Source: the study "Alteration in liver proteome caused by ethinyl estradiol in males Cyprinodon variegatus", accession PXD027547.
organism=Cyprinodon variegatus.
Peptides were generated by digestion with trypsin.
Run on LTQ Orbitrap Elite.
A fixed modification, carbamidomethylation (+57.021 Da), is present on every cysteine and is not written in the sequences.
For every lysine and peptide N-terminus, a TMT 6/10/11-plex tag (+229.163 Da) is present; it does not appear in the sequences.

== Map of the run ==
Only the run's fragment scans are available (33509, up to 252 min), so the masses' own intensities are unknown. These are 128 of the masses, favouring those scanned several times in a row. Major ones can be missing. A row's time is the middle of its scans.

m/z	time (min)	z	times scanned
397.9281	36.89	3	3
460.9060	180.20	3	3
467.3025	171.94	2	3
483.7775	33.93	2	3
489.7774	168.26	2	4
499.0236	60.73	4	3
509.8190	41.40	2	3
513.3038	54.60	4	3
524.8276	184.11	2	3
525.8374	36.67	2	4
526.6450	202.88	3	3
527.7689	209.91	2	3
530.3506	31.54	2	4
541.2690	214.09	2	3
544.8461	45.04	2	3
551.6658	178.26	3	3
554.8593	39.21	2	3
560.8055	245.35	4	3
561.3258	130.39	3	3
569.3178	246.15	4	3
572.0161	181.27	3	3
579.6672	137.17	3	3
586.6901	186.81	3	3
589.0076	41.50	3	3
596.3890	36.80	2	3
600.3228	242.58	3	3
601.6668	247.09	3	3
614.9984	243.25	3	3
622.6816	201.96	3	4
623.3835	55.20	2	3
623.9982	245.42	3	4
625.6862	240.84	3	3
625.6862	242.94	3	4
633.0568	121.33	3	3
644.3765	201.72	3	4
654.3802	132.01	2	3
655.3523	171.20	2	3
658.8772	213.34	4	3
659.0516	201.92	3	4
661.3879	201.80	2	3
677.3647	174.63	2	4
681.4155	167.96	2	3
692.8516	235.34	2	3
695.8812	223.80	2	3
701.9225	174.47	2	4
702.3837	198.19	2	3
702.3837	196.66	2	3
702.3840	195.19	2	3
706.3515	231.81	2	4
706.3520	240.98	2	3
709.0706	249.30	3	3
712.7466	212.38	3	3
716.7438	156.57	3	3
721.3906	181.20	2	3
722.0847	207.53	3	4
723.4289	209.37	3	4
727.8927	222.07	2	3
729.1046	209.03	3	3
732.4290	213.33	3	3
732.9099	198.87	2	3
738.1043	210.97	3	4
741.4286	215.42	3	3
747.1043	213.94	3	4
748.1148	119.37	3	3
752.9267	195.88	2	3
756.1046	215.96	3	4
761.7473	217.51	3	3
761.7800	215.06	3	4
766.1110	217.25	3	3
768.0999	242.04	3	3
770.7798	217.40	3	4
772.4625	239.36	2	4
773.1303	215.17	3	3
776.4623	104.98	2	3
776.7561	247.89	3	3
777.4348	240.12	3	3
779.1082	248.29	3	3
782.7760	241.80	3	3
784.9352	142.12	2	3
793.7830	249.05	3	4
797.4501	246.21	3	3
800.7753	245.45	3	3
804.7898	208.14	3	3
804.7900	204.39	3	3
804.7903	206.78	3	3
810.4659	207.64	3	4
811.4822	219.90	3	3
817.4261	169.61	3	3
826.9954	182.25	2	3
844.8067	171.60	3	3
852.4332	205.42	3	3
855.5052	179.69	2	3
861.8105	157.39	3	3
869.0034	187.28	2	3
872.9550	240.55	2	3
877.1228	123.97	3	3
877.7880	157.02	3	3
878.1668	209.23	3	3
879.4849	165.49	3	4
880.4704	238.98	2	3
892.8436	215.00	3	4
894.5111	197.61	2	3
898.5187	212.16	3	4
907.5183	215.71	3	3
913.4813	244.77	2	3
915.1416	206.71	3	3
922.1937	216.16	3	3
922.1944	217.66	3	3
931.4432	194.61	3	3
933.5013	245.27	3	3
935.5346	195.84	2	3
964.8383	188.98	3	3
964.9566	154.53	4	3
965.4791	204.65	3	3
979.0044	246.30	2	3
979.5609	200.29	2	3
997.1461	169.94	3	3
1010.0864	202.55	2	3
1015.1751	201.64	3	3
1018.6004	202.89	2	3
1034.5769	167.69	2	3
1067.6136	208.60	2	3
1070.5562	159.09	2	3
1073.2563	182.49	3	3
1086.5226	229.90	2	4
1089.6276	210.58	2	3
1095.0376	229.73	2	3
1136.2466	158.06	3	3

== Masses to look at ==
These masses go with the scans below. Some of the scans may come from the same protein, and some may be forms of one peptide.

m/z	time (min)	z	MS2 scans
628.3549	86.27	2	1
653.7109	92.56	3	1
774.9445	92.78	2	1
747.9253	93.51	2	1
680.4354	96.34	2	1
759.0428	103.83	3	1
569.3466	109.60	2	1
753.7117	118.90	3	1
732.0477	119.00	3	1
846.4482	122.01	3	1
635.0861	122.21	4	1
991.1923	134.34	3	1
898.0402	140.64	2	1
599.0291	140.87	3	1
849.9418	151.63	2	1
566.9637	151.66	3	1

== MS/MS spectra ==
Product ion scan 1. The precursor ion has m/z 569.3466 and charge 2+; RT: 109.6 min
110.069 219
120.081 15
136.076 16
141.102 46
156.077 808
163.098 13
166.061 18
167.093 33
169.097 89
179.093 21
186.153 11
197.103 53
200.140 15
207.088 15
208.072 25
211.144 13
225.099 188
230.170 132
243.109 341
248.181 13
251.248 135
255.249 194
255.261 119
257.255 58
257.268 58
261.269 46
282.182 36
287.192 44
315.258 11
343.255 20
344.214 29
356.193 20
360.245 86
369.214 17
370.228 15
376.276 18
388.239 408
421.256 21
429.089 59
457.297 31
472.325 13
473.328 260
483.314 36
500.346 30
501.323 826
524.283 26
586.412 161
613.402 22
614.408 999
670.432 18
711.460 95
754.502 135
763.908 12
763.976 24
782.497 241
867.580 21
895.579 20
Putative IDs:
1. GTILPALSH, probability 0.99
Fragment annotation:
110.069 219 imm. H
120.081 15 unassigned
136.076 16 unassigned
141.102 46 internal-PA-CO
156.077 808 y1
163.098 13 unassigned
166.061 18 unassigned
167.093 33 unassigned
169.097 89 internal-PA
179.093 21 unassigned
186.153 11 unassigned
197.103 53 unassigned
200.140 15 unassigned
207.088 15 unassigned
208.072 25 unassigned
211.144 13 internal-LP
225.099 188 y2-H2O
230.170 132 cleaved tag
243.109 341 y2
248.181 13 unassigned
251.248 135 unassigned
255.249 194 unassigned
255.261 119 unassigned
257.255 58 unassigned
257.268 58 unassigned
261.269 46 unassigned
282.182 36 internal-LPA
287.192 44 b1
315.258 11 unassigned
343.255 20 unassigned
344.214 29 unassigned
356.193 20 y3
360.245 86 a2
369.214 17 internal-PALS
370.228 15 b2-H2O
376.276 18 unassigned
388.239 408 b2
421.256 21 unassigned
429.089 59 unassigned
457.297 31 unassigned
472.325 13 unassigned
473.328 260 a3
483.314 36 b3-H2O
500.346 30 unassigned
501.323 826 b3
524.283 26 y5
586.412 161 a4
613.402 22 unassigned
614.408 999 b4
670.432 18 unassigned
711.460 95 b5
754.502 135 a6
763.908 12 unassigned
763.976 24 unassigned
782.497 241 b6
867.580 21 a7
895.579 20 b7

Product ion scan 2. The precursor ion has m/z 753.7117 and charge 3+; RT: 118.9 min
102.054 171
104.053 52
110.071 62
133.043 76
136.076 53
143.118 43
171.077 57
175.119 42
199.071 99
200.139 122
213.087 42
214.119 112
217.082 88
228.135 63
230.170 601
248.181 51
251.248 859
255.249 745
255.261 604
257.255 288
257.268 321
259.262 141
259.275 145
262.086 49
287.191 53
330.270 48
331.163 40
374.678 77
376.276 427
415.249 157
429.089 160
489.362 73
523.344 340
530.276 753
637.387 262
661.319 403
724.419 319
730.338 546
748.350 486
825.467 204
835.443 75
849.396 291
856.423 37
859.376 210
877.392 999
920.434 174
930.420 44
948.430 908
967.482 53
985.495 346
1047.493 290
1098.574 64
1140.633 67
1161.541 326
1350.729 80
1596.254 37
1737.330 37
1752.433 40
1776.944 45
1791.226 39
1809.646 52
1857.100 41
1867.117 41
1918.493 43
Putative IDs:
1. GQDMSEAVNICTSNFK, probability 0.99
Fragment annotation:
102.054 171 imm. E
104.053 52 imm. M
110.071 62 unassigned
133.043 76 imm. C(cam)
136.076 53 unassigned
143.118 43 unassigned
171.077 57 unassigned
175.119 42 unassigned
199.071 99 internal-SE-H2O
200.139 122 internal-NI-CO
213.087 42 unassigned
214.119 112 internal-VN
217.082 88 internal-SE
228.135 63 internal-NI
230.170 601 cleaved tag
248.181 51 unassigned
251.248 859 unassigned
255.249 745 unassigned
255.261 604 unassigned
257.255 288 unassigned
257.268 321 unassigned
259.262 141 unassigned
259.275 145 unassigned
262.086 49 internal-CT
287.191 53 b1
330.270 48 unassigned
331.163 40 unassigned
374.678 77 unassigned
376.276 427 y1
415.249 157 b2
429.089 160 unassigned
489.362 73 unassigned
523.344 340 y2
530.276 753 b3
637.387 262 y3
661.319 403 b4
724.419 319 y4
730.338 546 b5-H2O
748.350 486 b5
825.467 204 y5
835.443 75 unassigned
849.396 291 a6
856.423 37 y13-H2O(2+)
859.376 210 b6-H2O
877.392 999 b6
920.434 174 a7
930.420 44 b7-H2O
948.430 908 b7
967.482 53 y6-H2O
985.495 346 y6
1047.493 290 b8
1098.574 64 y7
1140.633 67 unassigned
1161.541 326 b9
1350.729 80 unassigned
1596.254 37 unassigned
1737.330 37 unassigned
1752.433 40 unassigned
1776.944 45 unassigned
1791.226 39 unassigned
1809.646 52 unassigned
1857.100 41 unassigned
1867.117 41 unassigned
1918.493 43 unassigned

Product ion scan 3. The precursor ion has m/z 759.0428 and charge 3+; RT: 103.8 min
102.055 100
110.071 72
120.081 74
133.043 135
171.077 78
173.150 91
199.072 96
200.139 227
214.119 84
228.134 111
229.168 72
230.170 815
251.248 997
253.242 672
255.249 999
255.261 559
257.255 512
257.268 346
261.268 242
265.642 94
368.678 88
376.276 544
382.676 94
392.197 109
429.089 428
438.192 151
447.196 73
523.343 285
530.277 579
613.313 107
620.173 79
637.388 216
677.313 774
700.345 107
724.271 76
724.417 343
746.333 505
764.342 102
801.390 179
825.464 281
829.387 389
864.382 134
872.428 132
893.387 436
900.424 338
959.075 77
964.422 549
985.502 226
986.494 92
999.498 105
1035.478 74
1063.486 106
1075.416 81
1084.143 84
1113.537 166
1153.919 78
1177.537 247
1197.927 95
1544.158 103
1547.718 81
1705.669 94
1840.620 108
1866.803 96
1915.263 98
Against scan 2, the neutral mass is about 15.99 Da heavier. Recurring here: scan 2's b3, y1, y2, y3, y4, y5 and y6. Shifted by that mass: that scan's b4 to 677.313, b5 to 764.342, b6 to 893.387, b7 to 964.422, b8 to 1063.486.
Putative IDs:
1. GQDM(+15.99)SEAVNICTSNFK, probability 0.99
Fragment annotation:
102.055 100 imm. E
110.071 72 unassigned
120.081 74 imm. F
133.043 135 imm. C(cam)
171.077 78 unassigned
173.150 91 unassigned
199.072 96 unassigned
200.139 227 unassigned
214.119 84 unassigned
228.134 111 unassigned
229.168 72 unassigned
230.170 815 cleaved tag
251.248 997 unassigned
253.242 672 unassigned
255.249 999 unassigned
255.261 559 unassigned
257.255 512 unassigned
257.268 346 unassigned
261.268 242 unassigned
265.642 94 unassigned
368.678 88 unassigned
376.276 544 y1
382.676 94 unassigned
392.197 109 unassigned
429.089 428 unassigned
438.192 151 unassigned
447.196 73 unassigned
523.343 285 y2
530.277 579 b3
613.313 107 b4-CH4SO
620.173 79 unassigned
637.388 216 y3
677.313 774 b4
700.345 107 b5-CH4SO
724.271 76 unassigned
724.417 343 y4
746.333 505 b5-H2O
764.342 102 b5
801.390 179 unassigned
825.464 281 y5
829.387 389 b6-CH4SO
864.382 134 unassigned
872.428 132 unassigned
893.387 436 b6
900.424 338 b7-CH4SO
959.075 77 unassigned
964.422 549 b7
985.502 226 y6
986.494 92 unassigned
999.498 105 b8-CH4SO
1035.478 74 unassigned
1063.486 106 b8
1075.416 81 unassigned
1084.143 84 unassigned
1113.537 166 b9-CH4SO
1153.919 78 unassigned
1177.537 247 b9
1197.927 95 unassigned
1544.158 103 unassigned
1547.718 81 unassigned
1705.669 94 unassigned
1840.620 108 unassigned
1866.803 96 unassigned
1915.263 98 unassigned

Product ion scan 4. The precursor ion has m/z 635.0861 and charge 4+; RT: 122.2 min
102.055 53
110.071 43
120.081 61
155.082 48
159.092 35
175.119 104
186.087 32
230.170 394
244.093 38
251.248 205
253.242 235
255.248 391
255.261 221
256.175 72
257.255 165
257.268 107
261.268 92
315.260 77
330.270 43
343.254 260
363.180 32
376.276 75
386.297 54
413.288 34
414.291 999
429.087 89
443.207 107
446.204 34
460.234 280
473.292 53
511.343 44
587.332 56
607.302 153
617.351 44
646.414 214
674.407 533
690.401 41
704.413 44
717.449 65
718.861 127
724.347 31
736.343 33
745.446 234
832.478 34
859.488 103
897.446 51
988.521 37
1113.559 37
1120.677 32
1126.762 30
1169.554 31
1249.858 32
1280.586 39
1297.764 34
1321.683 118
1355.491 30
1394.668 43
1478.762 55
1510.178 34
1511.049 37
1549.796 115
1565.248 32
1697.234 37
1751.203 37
Putative IDs:
1. LAPYANEIDKNNEFPGMR, probability 0.99
Fragment annotation:
102.055 53 imm. E
110.071 43 unassigned
120.081 61 imm. F
155.082 48 internal-PG
159.092 35 unassigned
175.119 104 y1
186.087 32 internal-AN
230.170 394 cleaved tag
244.093 38 internal-NE
251.248 205 unassigned
253.242 235 unassigned
255.248 391 unassigned
255.261 221 unassigned
256.175 72 unassigned
257.255 165 unassigned
257.268 107 unassigned
261.268 92 unassigned
315.260 77 a1
330.270 43 unassigned
343.254 260 b1
363.180 32 y3
376.276 75 unassigned
386.297 54 a2
413.288 34 unassigned
414.291 999 b2
429.087 89 unassigned
443.207 107 y4-NH3
446.204 34 internal-PYAN
460.234 280 y4
473.292 53 internal-DK
511.343 44 b3
587.332 56 internal-DKN
607.302 153 y5
617.351 44 unassigned
646.414 214 a4
674.407 533 b4
690.401 41 unassigned
704.413 44 unassigned
717.449 65 a5
718.861 127 y10(2+)
724.347 31 unassigned
736.343 33 y6
745.446 234 b5
832.478 34 unassigned
859.488 103 b6
897.446 51 unassigned
988.521 37 b7
1113.559 37 unassigned
1120.677 32 unassigned
1126.762 30 unassigned
1169.554 31 unassigned
1249.858 32 unassigned
1280.586 39 unassigned
1297.764 34 unassigned
1321.683 118 y9
1355.491 30 unassigned
1394.668 43 unassigned
1478.762 55 unassigned
1510.178 34 unassigned
1511.049 37 unassigned
1549.796 115 y11
1565.248 32 unassigned
1697.234 37 unassigned
1751.203 37 unassigned

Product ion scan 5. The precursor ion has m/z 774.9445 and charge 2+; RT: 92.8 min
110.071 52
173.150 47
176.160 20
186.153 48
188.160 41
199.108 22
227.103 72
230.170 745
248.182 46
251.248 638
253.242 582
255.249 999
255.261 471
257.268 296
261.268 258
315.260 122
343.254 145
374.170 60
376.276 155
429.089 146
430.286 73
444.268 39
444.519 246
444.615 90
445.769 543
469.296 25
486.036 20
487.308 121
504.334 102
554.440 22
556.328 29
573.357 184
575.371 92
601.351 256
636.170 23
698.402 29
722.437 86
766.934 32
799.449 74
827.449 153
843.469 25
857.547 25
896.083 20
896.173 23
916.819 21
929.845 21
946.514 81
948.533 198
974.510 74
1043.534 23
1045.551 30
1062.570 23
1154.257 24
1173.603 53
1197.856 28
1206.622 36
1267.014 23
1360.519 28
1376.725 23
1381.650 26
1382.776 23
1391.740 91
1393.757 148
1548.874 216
Putative IDs:
1. LSGNPEFAQK, probability 0.99
Fragment annotation:
110.071 52 unassigned
173.150 47 unassigned
176.160 20 unassigned
186.153 48 unassigned
188.160 41 unassigned
199.108 22 unassigned
227.103 72 unassigned
230.170 745 cleaved tag
248.182 46 unassigned
251.248 638 unassigned
253.242 582 unassigned
255.249 999 unassigned
255.261 471 unassigned
257.268 296 unassigned
261.268 258 unassigned
315.260 122 a1
343.254 145 b1
374.170 60 internal-PEF
376.276 155 y1
429.089 146 unassigned
430.286 73 b2
444.268 39 unassigned
444.519 246 unassigned
444.615 90 unassigned
445.769 543 unassigned
469.296 25 b3-H2O
486.036 20 unassigned
487.308 121 b3
504.334 102 y2
554.440 22 unassigned
556.328 29 unassigned
573.357 184 a4
575.371 92 y3
601.351 256 b4
636.170 23 unassigned
698.402 29 b5
722.437 86 y4
766.934 32 unassigned
799.449 74 a6
827.449 153 b6
843.469 25 unassigned
857.547 25 unassigned
896.083 20 unassigned
896.173 23 unassigned
916.819 21 unassigned
929.845 21 unassigned
946.514 81 a7
948.533 198 y6
974.510 74 b7
1043.534 23 unassigned
1045.551 30 b8
1062.570 23 y7
1154.257 24 unassigned
1173.603 53 b9
1197.856 28 unassigned
1206.622 36 y9
1267.014 23 unassigned
1360.519 28 unassigned
1376.725 23 unassigned
1381.650 26 unassigned
1382.776 23 unassigned
1391.740 91 unassigned
1393.757 148 unassigned
1548.874 216 p

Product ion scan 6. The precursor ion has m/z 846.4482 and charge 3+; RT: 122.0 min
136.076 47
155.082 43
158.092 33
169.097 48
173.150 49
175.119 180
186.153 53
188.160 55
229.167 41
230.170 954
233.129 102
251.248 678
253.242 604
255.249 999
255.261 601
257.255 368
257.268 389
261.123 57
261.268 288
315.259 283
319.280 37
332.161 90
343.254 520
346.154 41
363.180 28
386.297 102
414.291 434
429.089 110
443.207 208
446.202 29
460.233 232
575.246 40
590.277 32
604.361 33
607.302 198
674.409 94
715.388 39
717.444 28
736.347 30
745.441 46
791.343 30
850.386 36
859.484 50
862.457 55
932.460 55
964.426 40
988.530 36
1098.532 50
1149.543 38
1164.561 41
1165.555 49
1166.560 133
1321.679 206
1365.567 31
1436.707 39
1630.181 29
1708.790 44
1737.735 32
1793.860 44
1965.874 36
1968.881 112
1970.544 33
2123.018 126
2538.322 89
Same neutral mass as scan 4, in a different charge state and at about the same time. Recurring here: scan 4's b6, b7, y1, y3, y4, y5, y6 and y9.
Putative IDs:
1. LAPYANEIDKNNEFPGMR, probability 0.99
Fragment annotation:
136.076 47 imm. Y
155.082 43 unassigned
158.092 33 y1-NH3
169.097 48 unassigned
173.150 49 unassigned
175.119 180 y1
186.153 53 unassigned
188.160 55 unassigned
229.167 41 unassigned
230.170 954 cleaved tag
233.129 102 unassigned
251.248 678 unassigned
253.242 604 unassigned
255.249 999 unassigned
255.261 601 unassigned
257.255 368 unassigned
257.268 389 unassigned
261.123 57 unassigned
261.268 288 unassigned
315.259 283 a1
319.280 37 unassigned
332.161 90 internal-APY
343.254 520 b1
346.154 41 y3-NH3
363.180 28 y3
386.297 102 a2
414.291 434 b2
429.089 110 unassigned
443.207 208 y4-NH3
446.202 29 internal-PYAN
460.233 232 y4
575.246 40 internal-PYANE
590.277 32 y5-NH3
604.361 33 unassigned
607.302 198 y5
674.409 94 b4
715.388 39 internal-KNNE
717.444 28 a5
736.347 30 y6
745.441 46 b5
791.343 30 unassigned
850.386 36 y7
859.484 50 b6
862.457 55 unassigned
932.460 55 y14(2+)
964.426 40 y8
988.530 36 b7
1098.532 50 unassigned
1149.543 38 unassigned
1164.561 41 unassigned
1165.555 49 unassigned
1166.560 133 unassigned
1321.679 206 y9
1365.567 31 unassigned
1436.707 39 y10
1630.181 29 unassigned
1708.790 44 unassigned
1737.735 32 unassigned
1793.860 44 unassigned
1965.874 36 unassigned
1968.881 112 unassigned
1970.544 33 unassigned
2123.018 126 unassigned
2538.322 89 unassigned

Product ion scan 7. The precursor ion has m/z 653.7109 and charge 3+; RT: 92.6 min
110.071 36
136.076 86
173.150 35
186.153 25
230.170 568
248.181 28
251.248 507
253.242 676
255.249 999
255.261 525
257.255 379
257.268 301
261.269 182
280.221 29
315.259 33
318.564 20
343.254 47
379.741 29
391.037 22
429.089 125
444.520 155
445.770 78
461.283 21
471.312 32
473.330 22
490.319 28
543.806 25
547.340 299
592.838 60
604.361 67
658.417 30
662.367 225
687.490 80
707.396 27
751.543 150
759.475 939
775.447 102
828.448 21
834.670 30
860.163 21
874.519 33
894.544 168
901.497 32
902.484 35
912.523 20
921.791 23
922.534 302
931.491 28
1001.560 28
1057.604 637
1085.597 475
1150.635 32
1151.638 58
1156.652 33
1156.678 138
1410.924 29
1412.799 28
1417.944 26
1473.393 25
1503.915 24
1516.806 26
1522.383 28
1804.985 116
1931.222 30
Putative IDs:
1. KGDYYVLN(+0.98)GNK, probability 0.99
Fragment annotation:
110.071 36 unassigned
136.076 86 imm. Y
173.150 35 unassigned
186.153 25 unassigned
230.170 568 cleaved tag
248.181 28 unassigned
251.248 507 unassigned
253.242 676 unassigned
255.249 999 unassigned
255.261 525 unassigned
257.255 379 unassigned
257.268 301 unassigned
261.269 182 unassigned
280.221 29 unassigned
315.259 33 unassigned
318.564 20 unassigned
343.254 47 unassigned
379.741 29 unassigned
391.037 22 unassigned
429.089 125 unassigned
444.520 155 unassigned
445.770 78 unassigned
461.283 21 unassigned
471.312 32 unassigned
473.330 22 unassigned
490.319 28 y2
543.806 25 unassigned
547.340 299 y3
592.838 60 b6(2+)
604.361 67 unassigned
658.417 30 unassigned
662.367 225 y4
687.490 80 unassigned
707.396 27 unassigned
751.543 150 unassigned
759.475 939 b3
775.447 102 y5
828.448 21 unassigned
834.670 30 unassigned
860.163 21 unassigned
874.519 33 y6
894.544 168 a4
901.497 32 unassigned
902.484 35 unassigned
912.523 20 unassigned
921.791 23 unassigned
922.534 302 b4
931.491 28 unassigned
1001.560 28 unassigned
1057.604 637 a5
1085.597 475 b5
1150.635 32 unassigned
1151.638 58 unassigned
1156.652 33 unassigned
1156.678 138 unassigned
1410.924 29 unassigned
1412.799 28 unassigned
1417.944 26 unassigned
1473.393 25 unassigned
1503.915 24 unassigned
1516.806 26 unassigned
1522.383 28 unassigned
1804.985 116 unassigned
1931.222 30 unassigned

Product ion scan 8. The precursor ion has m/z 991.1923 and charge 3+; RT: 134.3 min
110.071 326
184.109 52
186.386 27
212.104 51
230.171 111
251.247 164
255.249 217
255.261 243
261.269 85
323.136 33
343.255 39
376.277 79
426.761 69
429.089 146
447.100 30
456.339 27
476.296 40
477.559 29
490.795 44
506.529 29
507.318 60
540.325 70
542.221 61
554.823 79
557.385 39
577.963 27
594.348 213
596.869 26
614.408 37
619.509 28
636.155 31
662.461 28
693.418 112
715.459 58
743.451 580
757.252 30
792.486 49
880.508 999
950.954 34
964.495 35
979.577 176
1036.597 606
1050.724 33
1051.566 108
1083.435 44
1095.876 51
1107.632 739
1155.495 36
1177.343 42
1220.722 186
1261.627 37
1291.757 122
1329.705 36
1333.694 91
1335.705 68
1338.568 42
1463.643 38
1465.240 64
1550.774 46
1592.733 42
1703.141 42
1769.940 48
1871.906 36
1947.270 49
Putative IDs:
1. LLTGEHVGALAMSEPNAGSDVVSMK, probability 0.99
Fragment annotation:
110.071 326 imm. H
184.109 52 internal-PN-CO
186.386 27 unassigned
212.104 51 internal-PN
230.171 111 cleaved tag
251.247 164 unassigned
255.249 217 unassigned
255.261 243 unassigned
261.269 85 unassigned
323.136 33 unassigned
343.255 39 b1
376.277 79 y1
426.761 69 unassigned
429.089 146 unassigned
447.100 30 unassigned
456.339 27 b2
476.296 40 unassigned
477.559 29 unassigned
490.795 44 unassigned
506.529 29 unassigned
507.318 60 y2
540.325 70 unassigned
542.221 61 internal-PNAGSD
554.823 79 unassigned
557.385 39 b3
577.963 27 unassigned
594.348 213 y3
596.869 26 unassigned
614.408 37 b4
619.509 28 unassigned
636.155 31 unassigned
662.461 28 unassigned
693.418 112 y4
715.459 58 a5
743.451 580 b5
757.252 30 unassigned
792.486 49 y5
880.508 999 b6
950.954 34 unassigned
964.495 35 unassigned
979.577 176 b7
1036.597 606 b8
1050.724 33 unassigned
1051.566 108 y8
1083.435 44 unassigned
1095.876 51 unassigned
1107.632 739 b9
1155.495 36 unassigned
1177.343 42 unassigned
1220.722 186 b10
1261.627 37 unassigned
1291.757 122 b11
1329.705 36 unassigned
1333.694 91 y11
1335.705 68 unassigned
1338.568 42 unassigned
1463.643 38 unassigned
1465.240 64 unassigned
1550.774 46 unassigned
1592.733 42 unassigned
1703.141 42 unassigned
1769.940 48 unassigned
1871.906 36 unassigned
1947.270 49 unassigned

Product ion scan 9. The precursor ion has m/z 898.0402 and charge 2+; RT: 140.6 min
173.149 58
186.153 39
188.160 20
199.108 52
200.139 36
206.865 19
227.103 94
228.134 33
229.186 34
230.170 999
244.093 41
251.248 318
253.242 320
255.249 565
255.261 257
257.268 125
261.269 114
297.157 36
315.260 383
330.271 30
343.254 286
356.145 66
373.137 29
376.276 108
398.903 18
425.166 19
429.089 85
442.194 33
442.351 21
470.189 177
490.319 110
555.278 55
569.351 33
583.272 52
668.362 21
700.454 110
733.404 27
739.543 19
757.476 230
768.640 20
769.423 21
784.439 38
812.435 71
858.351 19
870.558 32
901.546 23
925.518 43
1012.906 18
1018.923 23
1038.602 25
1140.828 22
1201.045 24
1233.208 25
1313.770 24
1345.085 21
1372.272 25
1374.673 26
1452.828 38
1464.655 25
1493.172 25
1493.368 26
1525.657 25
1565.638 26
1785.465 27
Putative IDs:
1. IPEENILGPLNK, probability 0.99
Fragment annotation:
173.149 58 unassigned
186.153 39 unassigned
188.160 20 unassigned
199.108 52 unassigned
200.139 36 unassigned
206.865 19 unassigned
227.103 94 unassigned
228.134 33 unassigned
229.186 34 unassigned
230.170 999 cleaved tag
244.093 41 unassigned
251.248 318 unassigned
253.242 320 unassigned
255.249 565 unassigned
255.261 257 unassigned
257.268 125 unassigned
261.269 114 unassigned
297.157 36 unassigned
315.260 383 a1
330.271 30 unassigned
343.254 286 b1
356.145 66 internal-PEE
373.137 29 internal-EEN
376.276 108 y1
398.903 18 unassigned
425.166 19 unassigned
429.089 85 unassigned
442.194 33 unassigned
442.351 21 unassigned
470.189 177 internal-PEEN
490.319 110 y2
555.278 55 unassigned
569.351 33 b3
583.272 52 internal-PEENI
668.362 21 unassigned
700.454 110 y4
733.404 27 unassigned
739.543 19 unassigned
757.476 230 y5
768.640 20 unassigned
769.423 21 unassigned
784.439 38 a5
812.435 71 b5
858.351 19 unassigned
870.558 32 y6
901.546 23 unassigned
925.518 43 b6
1012.906 18 unassigned
1018.923 23 unassigned
1038.602 25 b7
1140.828 22 unassigned
1201.045 24 unassigned
1233.208 25 unassigned
1313.770 24 unassigned
1345.085 21 unassigned
1372.272 25 unassigned
1374.673 26 unassigned
1452.828 38 y11
1464.655 25 unassigned
1493.172 25 unassigned
1493.368 26 unassigned
1525.657 25 unassigned
1565.638 26 unassigned
1785.465 27 unassigned

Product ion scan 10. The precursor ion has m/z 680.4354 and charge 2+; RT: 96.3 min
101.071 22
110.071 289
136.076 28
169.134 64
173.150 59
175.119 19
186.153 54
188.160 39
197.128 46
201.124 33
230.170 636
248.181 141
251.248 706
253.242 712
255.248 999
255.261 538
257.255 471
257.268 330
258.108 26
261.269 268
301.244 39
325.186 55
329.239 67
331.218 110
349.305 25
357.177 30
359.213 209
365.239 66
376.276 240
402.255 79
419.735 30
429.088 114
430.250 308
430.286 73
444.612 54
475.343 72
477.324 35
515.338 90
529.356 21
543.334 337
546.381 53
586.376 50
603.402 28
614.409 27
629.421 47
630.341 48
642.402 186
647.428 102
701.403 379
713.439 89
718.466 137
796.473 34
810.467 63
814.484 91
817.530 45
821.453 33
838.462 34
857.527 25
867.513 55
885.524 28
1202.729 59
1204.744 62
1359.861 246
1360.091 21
Putative IDs:
1. EALVATAVK, probability 0.99
Fragment annotation:
101.071 22 unassigned
110.071 289 unassigned
136.076 28 unassigned
169.134 64 unassigned
173.150 59 unassigned
175.119 19 unassigned
186.153 54 unassigned
188.160 39 unassigned
197.128 46 unassigned
201.124 33 unassigned
230.170 636 cleaved tag
248.181 141 unassigned
251.248 706 unassigned
253.242 712 unassigned
255.248 999 unassigned
255.261 538 unassigned
257.255 471 unassigned
257.268 330 unassigned
258.108 26 unassigned
261.269 268 unassigned
301.244 39 unassigned
325.186 55 unassigned
329.239 67 unassigned
331.218 110 a1
349.305 25 unassigned
357.177 30 unassigned
359.213 209 b1
365.239 66 unassigned
376.276 240 y1
402.255 79 a2
419.735 30 unassigned
429.088 114 unassigned
430.250 308 b2
430.286 73 unassigned
444.612 54 unassigned
475.343 72 y2
477.324 35 unassigned
515.338 90 a3
529.356 21 y3-NH3
543.334 337 b3
546.381 53 y3
586.376 50 unassigned
603.402 28 unassigned
614.409 27 a4
629.421 47 y4-H2O
630.341 48 unassigned
642.402 186 b4
647.428 102 y4
701.403 379 unassigned
713.439 89 b5
718.466 137 y5
796.473 34 b6-H2O
810.467 63 unassigned
814.484 91 b6
817.530 45 y6
821.453 33 unassigned
838.462 34 unassigned
857.527 25 a7
867.513 55 b7-H2O
885.524 28 b7
1202.729 59 unassigned
1204.744 62 unassigned
1359.861 246 p
1360.091 21 unassigned

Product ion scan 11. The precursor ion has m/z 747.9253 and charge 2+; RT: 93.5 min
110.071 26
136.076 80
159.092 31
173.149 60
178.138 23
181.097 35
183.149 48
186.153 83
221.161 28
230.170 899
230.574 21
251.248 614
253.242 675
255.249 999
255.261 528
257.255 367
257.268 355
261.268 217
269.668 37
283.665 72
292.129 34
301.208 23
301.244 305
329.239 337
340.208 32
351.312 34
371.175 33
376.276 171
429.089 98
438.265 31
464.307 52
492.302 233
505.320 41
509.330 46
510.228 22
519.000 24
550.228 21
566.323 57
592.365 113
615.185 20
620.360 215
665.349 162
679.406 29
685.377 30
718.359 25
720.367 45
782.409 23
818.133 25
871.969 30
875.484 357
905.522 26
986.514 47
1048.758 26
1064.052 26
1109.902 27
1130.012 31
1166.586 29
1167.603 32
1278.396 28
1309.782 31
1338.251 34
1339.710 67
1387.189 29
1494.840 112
Putative IDs:
1. VYQPLCEK, probability 0.99
Fragment annotation:
110.071 26 unassigned
136.076 80 imm. Y
159.092 31 unassigned
173.149 60 unassigned
178.138 23 unassigned
181.097 35 unassigned
183.149 48 unassigned
186.153 83 unassigned
221.161 28 unassigned
230.170 899 cleaved tag
230.574 21 unassigned
251.248 614 unassigned
253.242 675 unassigned
255.249 999 unassigned
255.261 528 unassigned
257.255 367 unassigned
257.268 355 unassigned
261.268 217 unassigned
269.668 37 unassigned
283.665 72 unassigned
292.129 34 unassigned
301.208 23 unassigned
301.244 305 a1
329.239 337 b1
340.208 32 unassigned
351.312 34 unassigned
371.175 33 internal-PLC
376.276 171 y1
429.089 98 unassigned
438.265 31 unassigned
464.307 52 a2
492.302 233 b2
505.320 41 y2
509.330 46 unassigned
510.228 22 unassigned
519.000 24 unassigned
550.228 21 unassigned
566.323 57 unassigned
592.365 113 a3
615.185 20 unassigned
620.360 215 b3
665.349 162 y3
679.406 29 unassigned
685.377 30 unassigned
718.359 25 unassigned
720.367 45 unassigned
782.409 23 unassigned
818.133 25 unassigned
871.969 30 unassigned
875.484 357 y5
905.522 26 unassigned
986.514 47 y6-NH3
1048.758 26 unassigned
1064.052 26 unassigned
1109.902 27 unassigned
1130.012 31 unassigned
1166.586 29 unassigned
1167.603 32 unassigned
1278.396 28 unassigned
1309.782 31 unassigned
1338.251 34 unassigned
1339.710 67 unassigned
1387.189 29 unassigned
1494.840 112 p

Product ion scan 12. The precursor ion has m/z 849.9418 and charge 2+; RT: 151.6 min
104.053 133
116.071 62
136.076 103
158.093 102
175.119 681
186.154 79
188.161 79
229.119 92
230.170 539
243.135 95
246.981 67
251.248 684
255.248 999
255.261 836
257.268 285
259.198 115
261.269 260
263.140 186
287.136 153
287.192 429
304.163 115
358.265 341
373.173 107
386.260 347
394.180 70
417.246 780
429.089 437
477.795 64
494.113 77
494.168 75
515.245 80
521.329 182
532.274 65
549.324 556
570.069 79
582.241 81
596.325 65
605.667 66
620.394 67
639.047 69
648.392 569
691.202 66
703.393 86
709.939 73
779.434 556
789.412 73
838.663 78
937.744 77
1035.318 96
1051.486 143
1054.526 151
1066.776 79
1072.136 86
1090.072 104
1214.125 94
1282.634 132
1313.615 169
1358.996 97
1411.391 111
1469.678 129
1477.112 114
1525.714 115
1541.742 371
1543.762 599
Putative IDs:
1. GVYVMMSGLDLER, probability 0.99
Fragment annotation:
104.053 133 imm. M
116.071 62 unassigned
136.076 103 imm. Y
158.093 102 y1-NH3
175.119 681 y1
186.154 79 unassigned
188.161 79 unassigned
229.119 92 internal-LD
230.170 539 cleaved tag
243.135 95 internal-LE
246.981 67 unassigned
251.248 684 unassigned
255.248 999 unassigned
255.261 836 unassigned
257.268 285 unassigned
259.198 115 a1
261.269 260 unassigned
263.140 186 internal-VY
287.136 153 y2-NH3
287.192 429 b1
304.163 115 y2
358.265 341 a2
373.173 107 internal-SGLD
386.260 347 b2
394.180 70 internal-YVM
417.246 780 y3
429.089 437 unassigned
477.795 64 unassigned
494.113 77 unassigned
494.168 75 unassigned
515.245 80 y4-NH3
521.329 182 a3
532.274 65 y4
549.324 556 b3
570.069 79 unassigned
582.241 81 unassigned
596.325 65 unassigned
605.667 66 unassigned
620.394 67 a4
639.047 69 unassigned
648.392 569 b4
691.202 66 unassigned
703.393 86 unassigned
709.939 73 unassigned
779.434 556 b5
789.412 73 y7
838.663 78 unassigned
937.744 77 unassigned
1035.318 96 unassigned
1051.486 143 y9
1054.526 151 b8
1066.776 79 unassigned
1072.136 86 unassigned
1090.072 104 unassigned
1214.125 94 unassigned
1282.634 132 b10
1313.615 169 y11
1358.996 97 unassigned
1411.391 111 unassigned
1469.678 129 unassigned
1477.112 114 unassigned
1525.714 115 unassigned
1541.742 371 unassigned
1543.762 599 unassigned

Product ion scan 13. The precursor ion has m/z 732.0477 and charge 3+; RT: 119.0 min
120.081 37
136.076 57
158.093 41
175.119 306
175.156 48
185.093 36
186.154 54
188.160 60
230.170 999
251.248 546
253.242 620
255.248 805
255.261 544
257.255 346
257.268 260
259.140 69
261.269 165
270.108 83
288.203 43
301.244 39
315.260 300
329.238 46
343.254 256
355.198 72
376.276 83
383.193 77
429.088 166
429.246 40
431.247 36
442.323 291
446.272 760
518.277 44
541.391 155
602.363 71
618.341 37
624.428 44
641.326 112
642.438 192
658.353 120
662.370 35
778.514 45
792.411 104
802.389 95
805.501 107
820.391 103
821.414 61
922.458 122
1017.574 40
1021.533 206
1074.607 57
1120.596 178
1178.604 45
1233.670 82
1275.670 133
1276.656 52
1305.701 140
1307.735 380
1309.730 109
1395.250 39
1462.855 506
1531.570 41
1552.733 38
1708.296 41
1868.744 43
Putative IDs:
1. GSGSQSSVPSVDQFTGVGIR, probability 0.90
Fragment annotation:
120.081 37 imm. F
136.076 57 unassigned
158.093 41 y1-NH3
175.119 306 y1
175.156 48 unassigned
185.093 36 unassigned
186.154 54 unassigned
188.160 60 unassigned
230.170 999 cleaved tag
251.248 546 unassigned
253.242 620 unassigned
255.248 805 unassigned
255.261 544 unassigned
257.255 346 unassigned
257.268 260 unassigned
259.140 69 unassigned
261.269 165 unassigned
270.108 83 unassigned
288.203 43 y2
301.244 39 unassigned
315.260 300 unassigned
329.238 46 unassigned
343.254 256 unassigned
355.198 72 unassigned
376.276 83 unassigned
383.193 77 unassigned
429.088 166 unassigned
429.246 40 unassigned
431.247 36 b3
442.323 291 unassigned
446.272 760 unassigned
518.277 44 b4
541.391 155 unassigned
602.363 71 y6
618.341 37 unassigned
624.428 44 unassigned
641.326 112 unassigned
642.438 192 unassigned
658.353 120 unassigned
662.370 35 unassigned
778.514 45 unassigned
792.411 104 unassigned
802.389 95 b7-H2O
805.501 107 unassigned
820.391 103 unassigned
821.414 61 unassigned
922.458 122 unassigned
1017.574 40 unassigned
1021.533 206 unassigned
1074.607 57 unassigned
1120.596 178 unassigned
1178.604 45 unassigned
1233.670 82 unassigned
1275.670 133 y12
1276.656 52 unassigned
1305.701 140 unassigned
1307.735 380 unassigned
1309.730 109 unassigned
1395.250 39 unassigned
1462.855 506 unassigned
1531.570 41 unassigned
1552.733 38 unassigned
1708.296 41 unassigned
1868.744 43 unassigned
Looks chimeric with: IVVTYPDGLTR/2 at m/z 731.93, with b2 442.323, y4 446.272, b3 541.391, b4 642.438, y6 658.353, b5 805.501, y7 821.414, y8 922.458, y9 1021.533, b8 1074.607, y10 1120.596

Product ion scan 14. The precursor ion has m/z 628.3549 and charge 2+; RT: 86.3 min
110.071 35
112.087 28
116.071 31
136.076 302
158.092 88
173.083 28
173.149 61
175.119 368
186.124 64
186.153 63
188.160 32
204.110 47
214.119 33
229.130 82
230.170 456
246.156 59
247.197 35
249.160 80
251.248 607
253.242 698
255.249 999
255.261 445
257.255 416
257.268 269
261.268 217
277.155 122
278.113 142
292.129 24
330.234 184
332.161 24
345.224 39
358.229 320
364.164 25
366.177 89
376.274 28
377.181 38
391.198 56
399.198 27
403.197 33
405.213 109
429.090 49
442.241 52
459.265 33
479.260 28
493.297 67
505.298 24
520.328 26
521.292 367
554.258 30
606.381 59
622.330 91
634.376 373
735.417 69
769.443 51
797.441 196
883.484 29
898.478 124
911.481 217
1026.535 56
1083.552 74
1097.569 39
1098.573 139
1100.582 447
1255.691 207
Putative IDs:
1. QYLYNVAR, probability 0.99
Fragment annotation:
110.071 35 unassigned
112.087 28 imm. R-NH3
116.071 31 unassigned
136.076 302 imm. Y
158.092 88 y1-NH3
173.083 28 unassigned
173.149 61 unassigned
175.119 368 y1
186.124 64 unassigned
186.153 63 unassigned
188.160 32 unassigned
204.110 47 unassigned
214.119 33 unassigned
229.130 82 y2-NH3
230.170 456 cleaved tag
246.156 59 y2
247.197 35 unassigned
249.160 80 unassigned
251.248 607 unassigned
253.242 698 unassigned
255.249 999 unassigned
255.261 445 unassigned
257.255 416 unassigned
257.268 269 unassigned
261.268 217 unassigned
277.155 122 unassigned
278.113 142 unassigned
292.129 24 unassigned
330.234 184 a1
332.161 24 unassigned
345.224 39 y3
358.229 320 b1
364.164 25 unassigned
366.177 89 unassigned
376.274 28 unassigned
377.181 38 internal-YNV
391.198 56 internal-LYN
399.198 27 unassigned
403.197 33 unassigned
405.213 109 unassigned
429.090 49 unassigned
442.241 52 y4-NH3
459.265 33 y4
479.260 28 unassigned
493.297 67 a2
505.298 24 unassigned
520.328 26 unassigned
521.292 367 b2
554.258 30 internal-YLYN
606.381 59 a3
622.330 91 y5
634.376 373 b3
735.417 69 y6
769.443 51 a4
797.441 196 b4
883.484 29 a5
898.478 124 y7
911.481 217 b5
1026.535 56 unassigned
1083.552 74 unassigned
1097.569 39 unassigned
1098.573 139 unassigned
1100.582 447 unassigned
1255.691 207 unassigned

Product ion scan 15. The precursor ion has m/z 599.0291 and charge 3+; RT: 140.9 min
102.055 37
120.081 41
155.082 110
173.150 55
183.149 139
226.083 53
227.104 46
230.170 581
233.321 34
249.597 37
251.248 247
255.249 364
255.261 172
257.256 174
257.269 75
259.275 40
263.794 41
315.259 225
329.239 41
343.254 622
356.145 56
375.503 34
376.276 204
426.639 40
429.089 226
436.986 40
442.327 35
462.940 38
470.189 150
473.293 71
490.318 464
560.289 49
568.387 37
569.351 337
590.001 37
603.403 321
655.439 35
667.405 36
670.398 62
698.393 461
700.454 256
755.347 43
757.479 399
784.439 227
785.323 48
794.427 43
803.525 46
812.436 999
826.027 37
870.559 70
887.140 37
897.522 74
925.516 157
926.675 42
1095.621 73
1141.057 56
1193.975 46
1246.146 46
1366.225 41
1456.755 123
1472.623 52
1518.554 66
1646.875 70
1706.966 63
The same neutral mass as scan 9, at another charge and at about the same time. The peaks in common include scan 9's b3, b5, b6, y1, y2, y4, y5 and y6.
Putative IDs:
1. IPEENILGPLNK, probability 0.99
Fragment annotation:
102.055 37 imm. E
120.081 41 unassigned
155.082 110 internal-GP
173.150 55 unassigned
183.149 139 unassigned
226.083 53 unassigned
227.104 46 internal-PE
230.170 581 cleaved tag
233.321 34 unassigned
249.597 37 unassigned
251.248 247 unassigned
255.249 364 unassigned
255.261 172 unassigned
257.256 174 unassigned
257.269 75 unassigned
259.275 40 unassigned
263.794 41 unassigned
315.259 225 a1
329.239 41 unassigned
343.254 622 b1
356.145 56 internal-PEE
375.503 34 unassigned
376.276 204 y1
426.639 40 unassigned
429.089 226 unassigned
436.986 40 unassigned
442.327 35 unassigned
462.940 38 unassigned
470.189 150 internal-PEEN
473.293 71 y2-NH3
490.318 464 y2
560.289 49 unassigned
568.387 37 unassigned
569.351 337 b3
590.001 37 unassigned
603.403 321 y3
655.439 35 unassigned
667.405 36 unassigned
670.398 62 a4
698.393 461 b4
700.454 256 y4
755.347 43 unassigned
757.479 399 y5
784.439 227 a5
785.323 48 unassigned
794.427 43 b5-H2O
803.525 46 unassigned
812.436 999 b5
826.027 37 unassigned
870.559 70 y6
887.140 37 unassigned
897.522 74 a6
925.516 157 b6
926.675 42 unassigned
1095.621 73 b8
1141.057 56 unassigned
1193.975 46 unassigned
1246.146 46 unassigned
1366.225 41 unassigned
1456.755 123 unassigned
1472.623 52 unassigned
1518.554 66 unassigned
1646.875 70 unassigned
1706.966 63 unassigned

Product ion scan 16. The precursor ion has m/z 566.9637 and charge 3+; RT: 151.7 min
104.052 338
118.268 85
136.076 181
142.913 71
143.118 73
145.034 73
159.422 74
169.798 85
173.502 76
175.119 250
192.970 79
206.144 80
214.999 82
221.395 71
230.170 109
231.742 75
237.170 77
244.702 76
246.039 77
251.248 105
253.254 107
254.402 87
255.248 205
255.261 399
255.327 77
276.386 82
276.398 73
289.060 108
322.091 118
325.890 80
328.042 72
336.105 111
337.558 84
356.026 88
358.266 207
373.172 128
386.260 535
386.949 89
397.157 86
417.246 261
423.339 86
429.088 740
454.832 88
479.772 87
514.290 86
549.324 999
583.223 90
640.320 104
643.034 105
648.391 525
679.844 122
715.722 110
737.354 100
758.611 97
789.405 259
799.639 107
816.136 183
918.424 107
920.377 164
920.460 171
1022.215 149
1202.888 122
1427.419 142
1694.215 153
Same neutral mass as scan 12, in a different charge state and at about the same time. Recurring here: that scan's b2, b3, b4, y1, y3 and y7.
Putative IDs:
1. GVYVMMSGLDLER, probability 0.99
Fragment annotation:
104.052 338 imm. M
118.268 85 unassigned
136.076 181 imm. Y
142.913 71 unassigned
143.118 73 unassigned
145.034 73 unassigned
159.422 74 unassigned
169.798 85 unassigned
173.502 76 unassigned
175.119 250 y1
192.970 79 unassigned
206.144 80 unassigned
214.999 82 unassigned
221.395 71 unassigned
230.170 109 cleaved tag
231.742 75 unassigned
237.170 77 unassigned
244.702 76 unassigned
246.039 77 unassigned
251.248 105 unassigned
253.254 107 unassigned
254.402 87 unassigned
255.248 205 unassigned
255.261 399 unassigned
255.327 77 unassigned
276.386 82 unassigned
276.398 73 unassigned
289.060 108 unassigned
322.091 118 unassigned
325.890 80 unassigned
328.042 72 unassigned
336.105 111 unassigned
337.558 84 unassigned
356.026 88 unassigned
358.266 207 a2
373.172 128 internal-SGLD
386.260 535 b2
386.949 89 unassigned
397.157 86 unassigned
417.246 261 y3
423.339 86 unassigned
429.088 740 unassigned
454.832 88 unassigned
479.772 87 unassigned
514.290 86 unassigned
549.324 999 b3
583.223 90 unassigned
640.320 104 unassigned
643.034 105 unassigned
648.391 525 b4
679.844 122 unassigned
715.722 110 unassigned
737.354 100 unassigned
758.611 97 unassigned
789.405 259 y7
799.639 107 unassigned
816.136 183 unassigned
918.424 107 unassigned
920.377 164 unassigned
920.460 171 y8
1022.215 149 unassigned
1202.888 122 unassigned
1427.419 142 unassigned
1694.215 153 unassigned

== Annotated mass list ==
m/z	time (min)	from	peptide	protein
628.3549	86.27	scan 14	QYLYNVAR	Isovaleryl-CoA dehydrogenase, mitochondrial (A0A3Q2E138)
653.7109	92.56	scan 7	KGDYYVLN(+0.98)GNK	Isovaleryl-CoA dehydrogenase, mitochondrial (A0A3Q2E138)
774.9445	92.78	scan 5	LSGNPEFAQK	alpha-1,2-Mannosidase (A0A3Q2FYW5)
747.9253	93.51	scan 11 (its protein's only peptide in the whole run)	VYQPLCEK	UDP-glucuronosyltransferase (A0A3Q2DAY7) (rests on one peptide)
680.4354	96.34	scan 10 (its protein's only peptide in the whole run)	EALVATAVK	Peroxisomal membrane protein PEX14 (A0A3Q2EA00) (rests on one peptide)
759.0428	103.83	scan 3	GQDM(+15.99)SEAVNICTSNFK	Fumarylacetoacetase (A0A3Q2CAJ6)
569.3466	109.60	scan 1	GTILPALSH	Fumarylacetoacetase (A0A3Q2CAJ6)
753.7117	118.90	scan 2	GQDMSEAVNICTSNFK	Fumarylacetoacetase (A0A3Q2CAJ6)
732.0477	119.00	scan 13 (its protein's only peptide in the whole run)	GSGSQSSVPSVDQFTGVGIR	Structural maintenance of chromosomes protein (A0A3Q2GQU5) (rests on one peptide)
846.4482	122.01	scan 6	LAPYANEIDKNNEFPGMR	Isovaleryl-CoA dehydrogenase, mitochondrial (A0A3Q2E138)
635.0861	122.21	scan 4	LAPYANEIDKNNEFPGMR	Isovaleryl-CoA dehydrogenase, mitochondrial (A0A3Q2E138)
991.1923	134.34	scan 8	LLTGEHVGALAMSEPNAGSDVVSMK	Isovaleryl-CoA dehydrogenase, mitochondrial (A0A3Q2E138)
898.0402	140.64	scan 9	IPEENILGPLNK	Isovaleryl-CoA dehydrogenase, mitochondrial (A0A3Q2E138)
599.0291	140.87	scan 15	IPEENILGPLNK	Isovaleryl-CoA dehydrogenase, mitochondrial (A0A3Q2E138)
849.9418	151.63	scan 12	GVYVMMSGLDLER	Isovaleryl-CoA dehydrogenase, mitochondrial (A0A3Q2E138)
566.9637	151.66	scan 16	GVYVMMSGLDLER	Isovaleryl-CoA dehydrogenase, mitochondrial (A0A3Q2E138)

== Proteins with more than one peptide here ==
- Scans 1, 2 and 3: 2 peptides of Fumarylacetoacetase (A0A3Q2CAJ6). These scans cover residues 205-220 and 286-294 of its 294 residues.
- Scans 4, 6, 7, 8, 9, 12, 14, 15 and 16: 6 peptides of Isovaleryl-CoA dehydrogenase, mitochondrial (A0A3Q2E138). These scans cover residues 65-82, 157-181, 187-197, 262-286 and 340-347 of its 425 residues.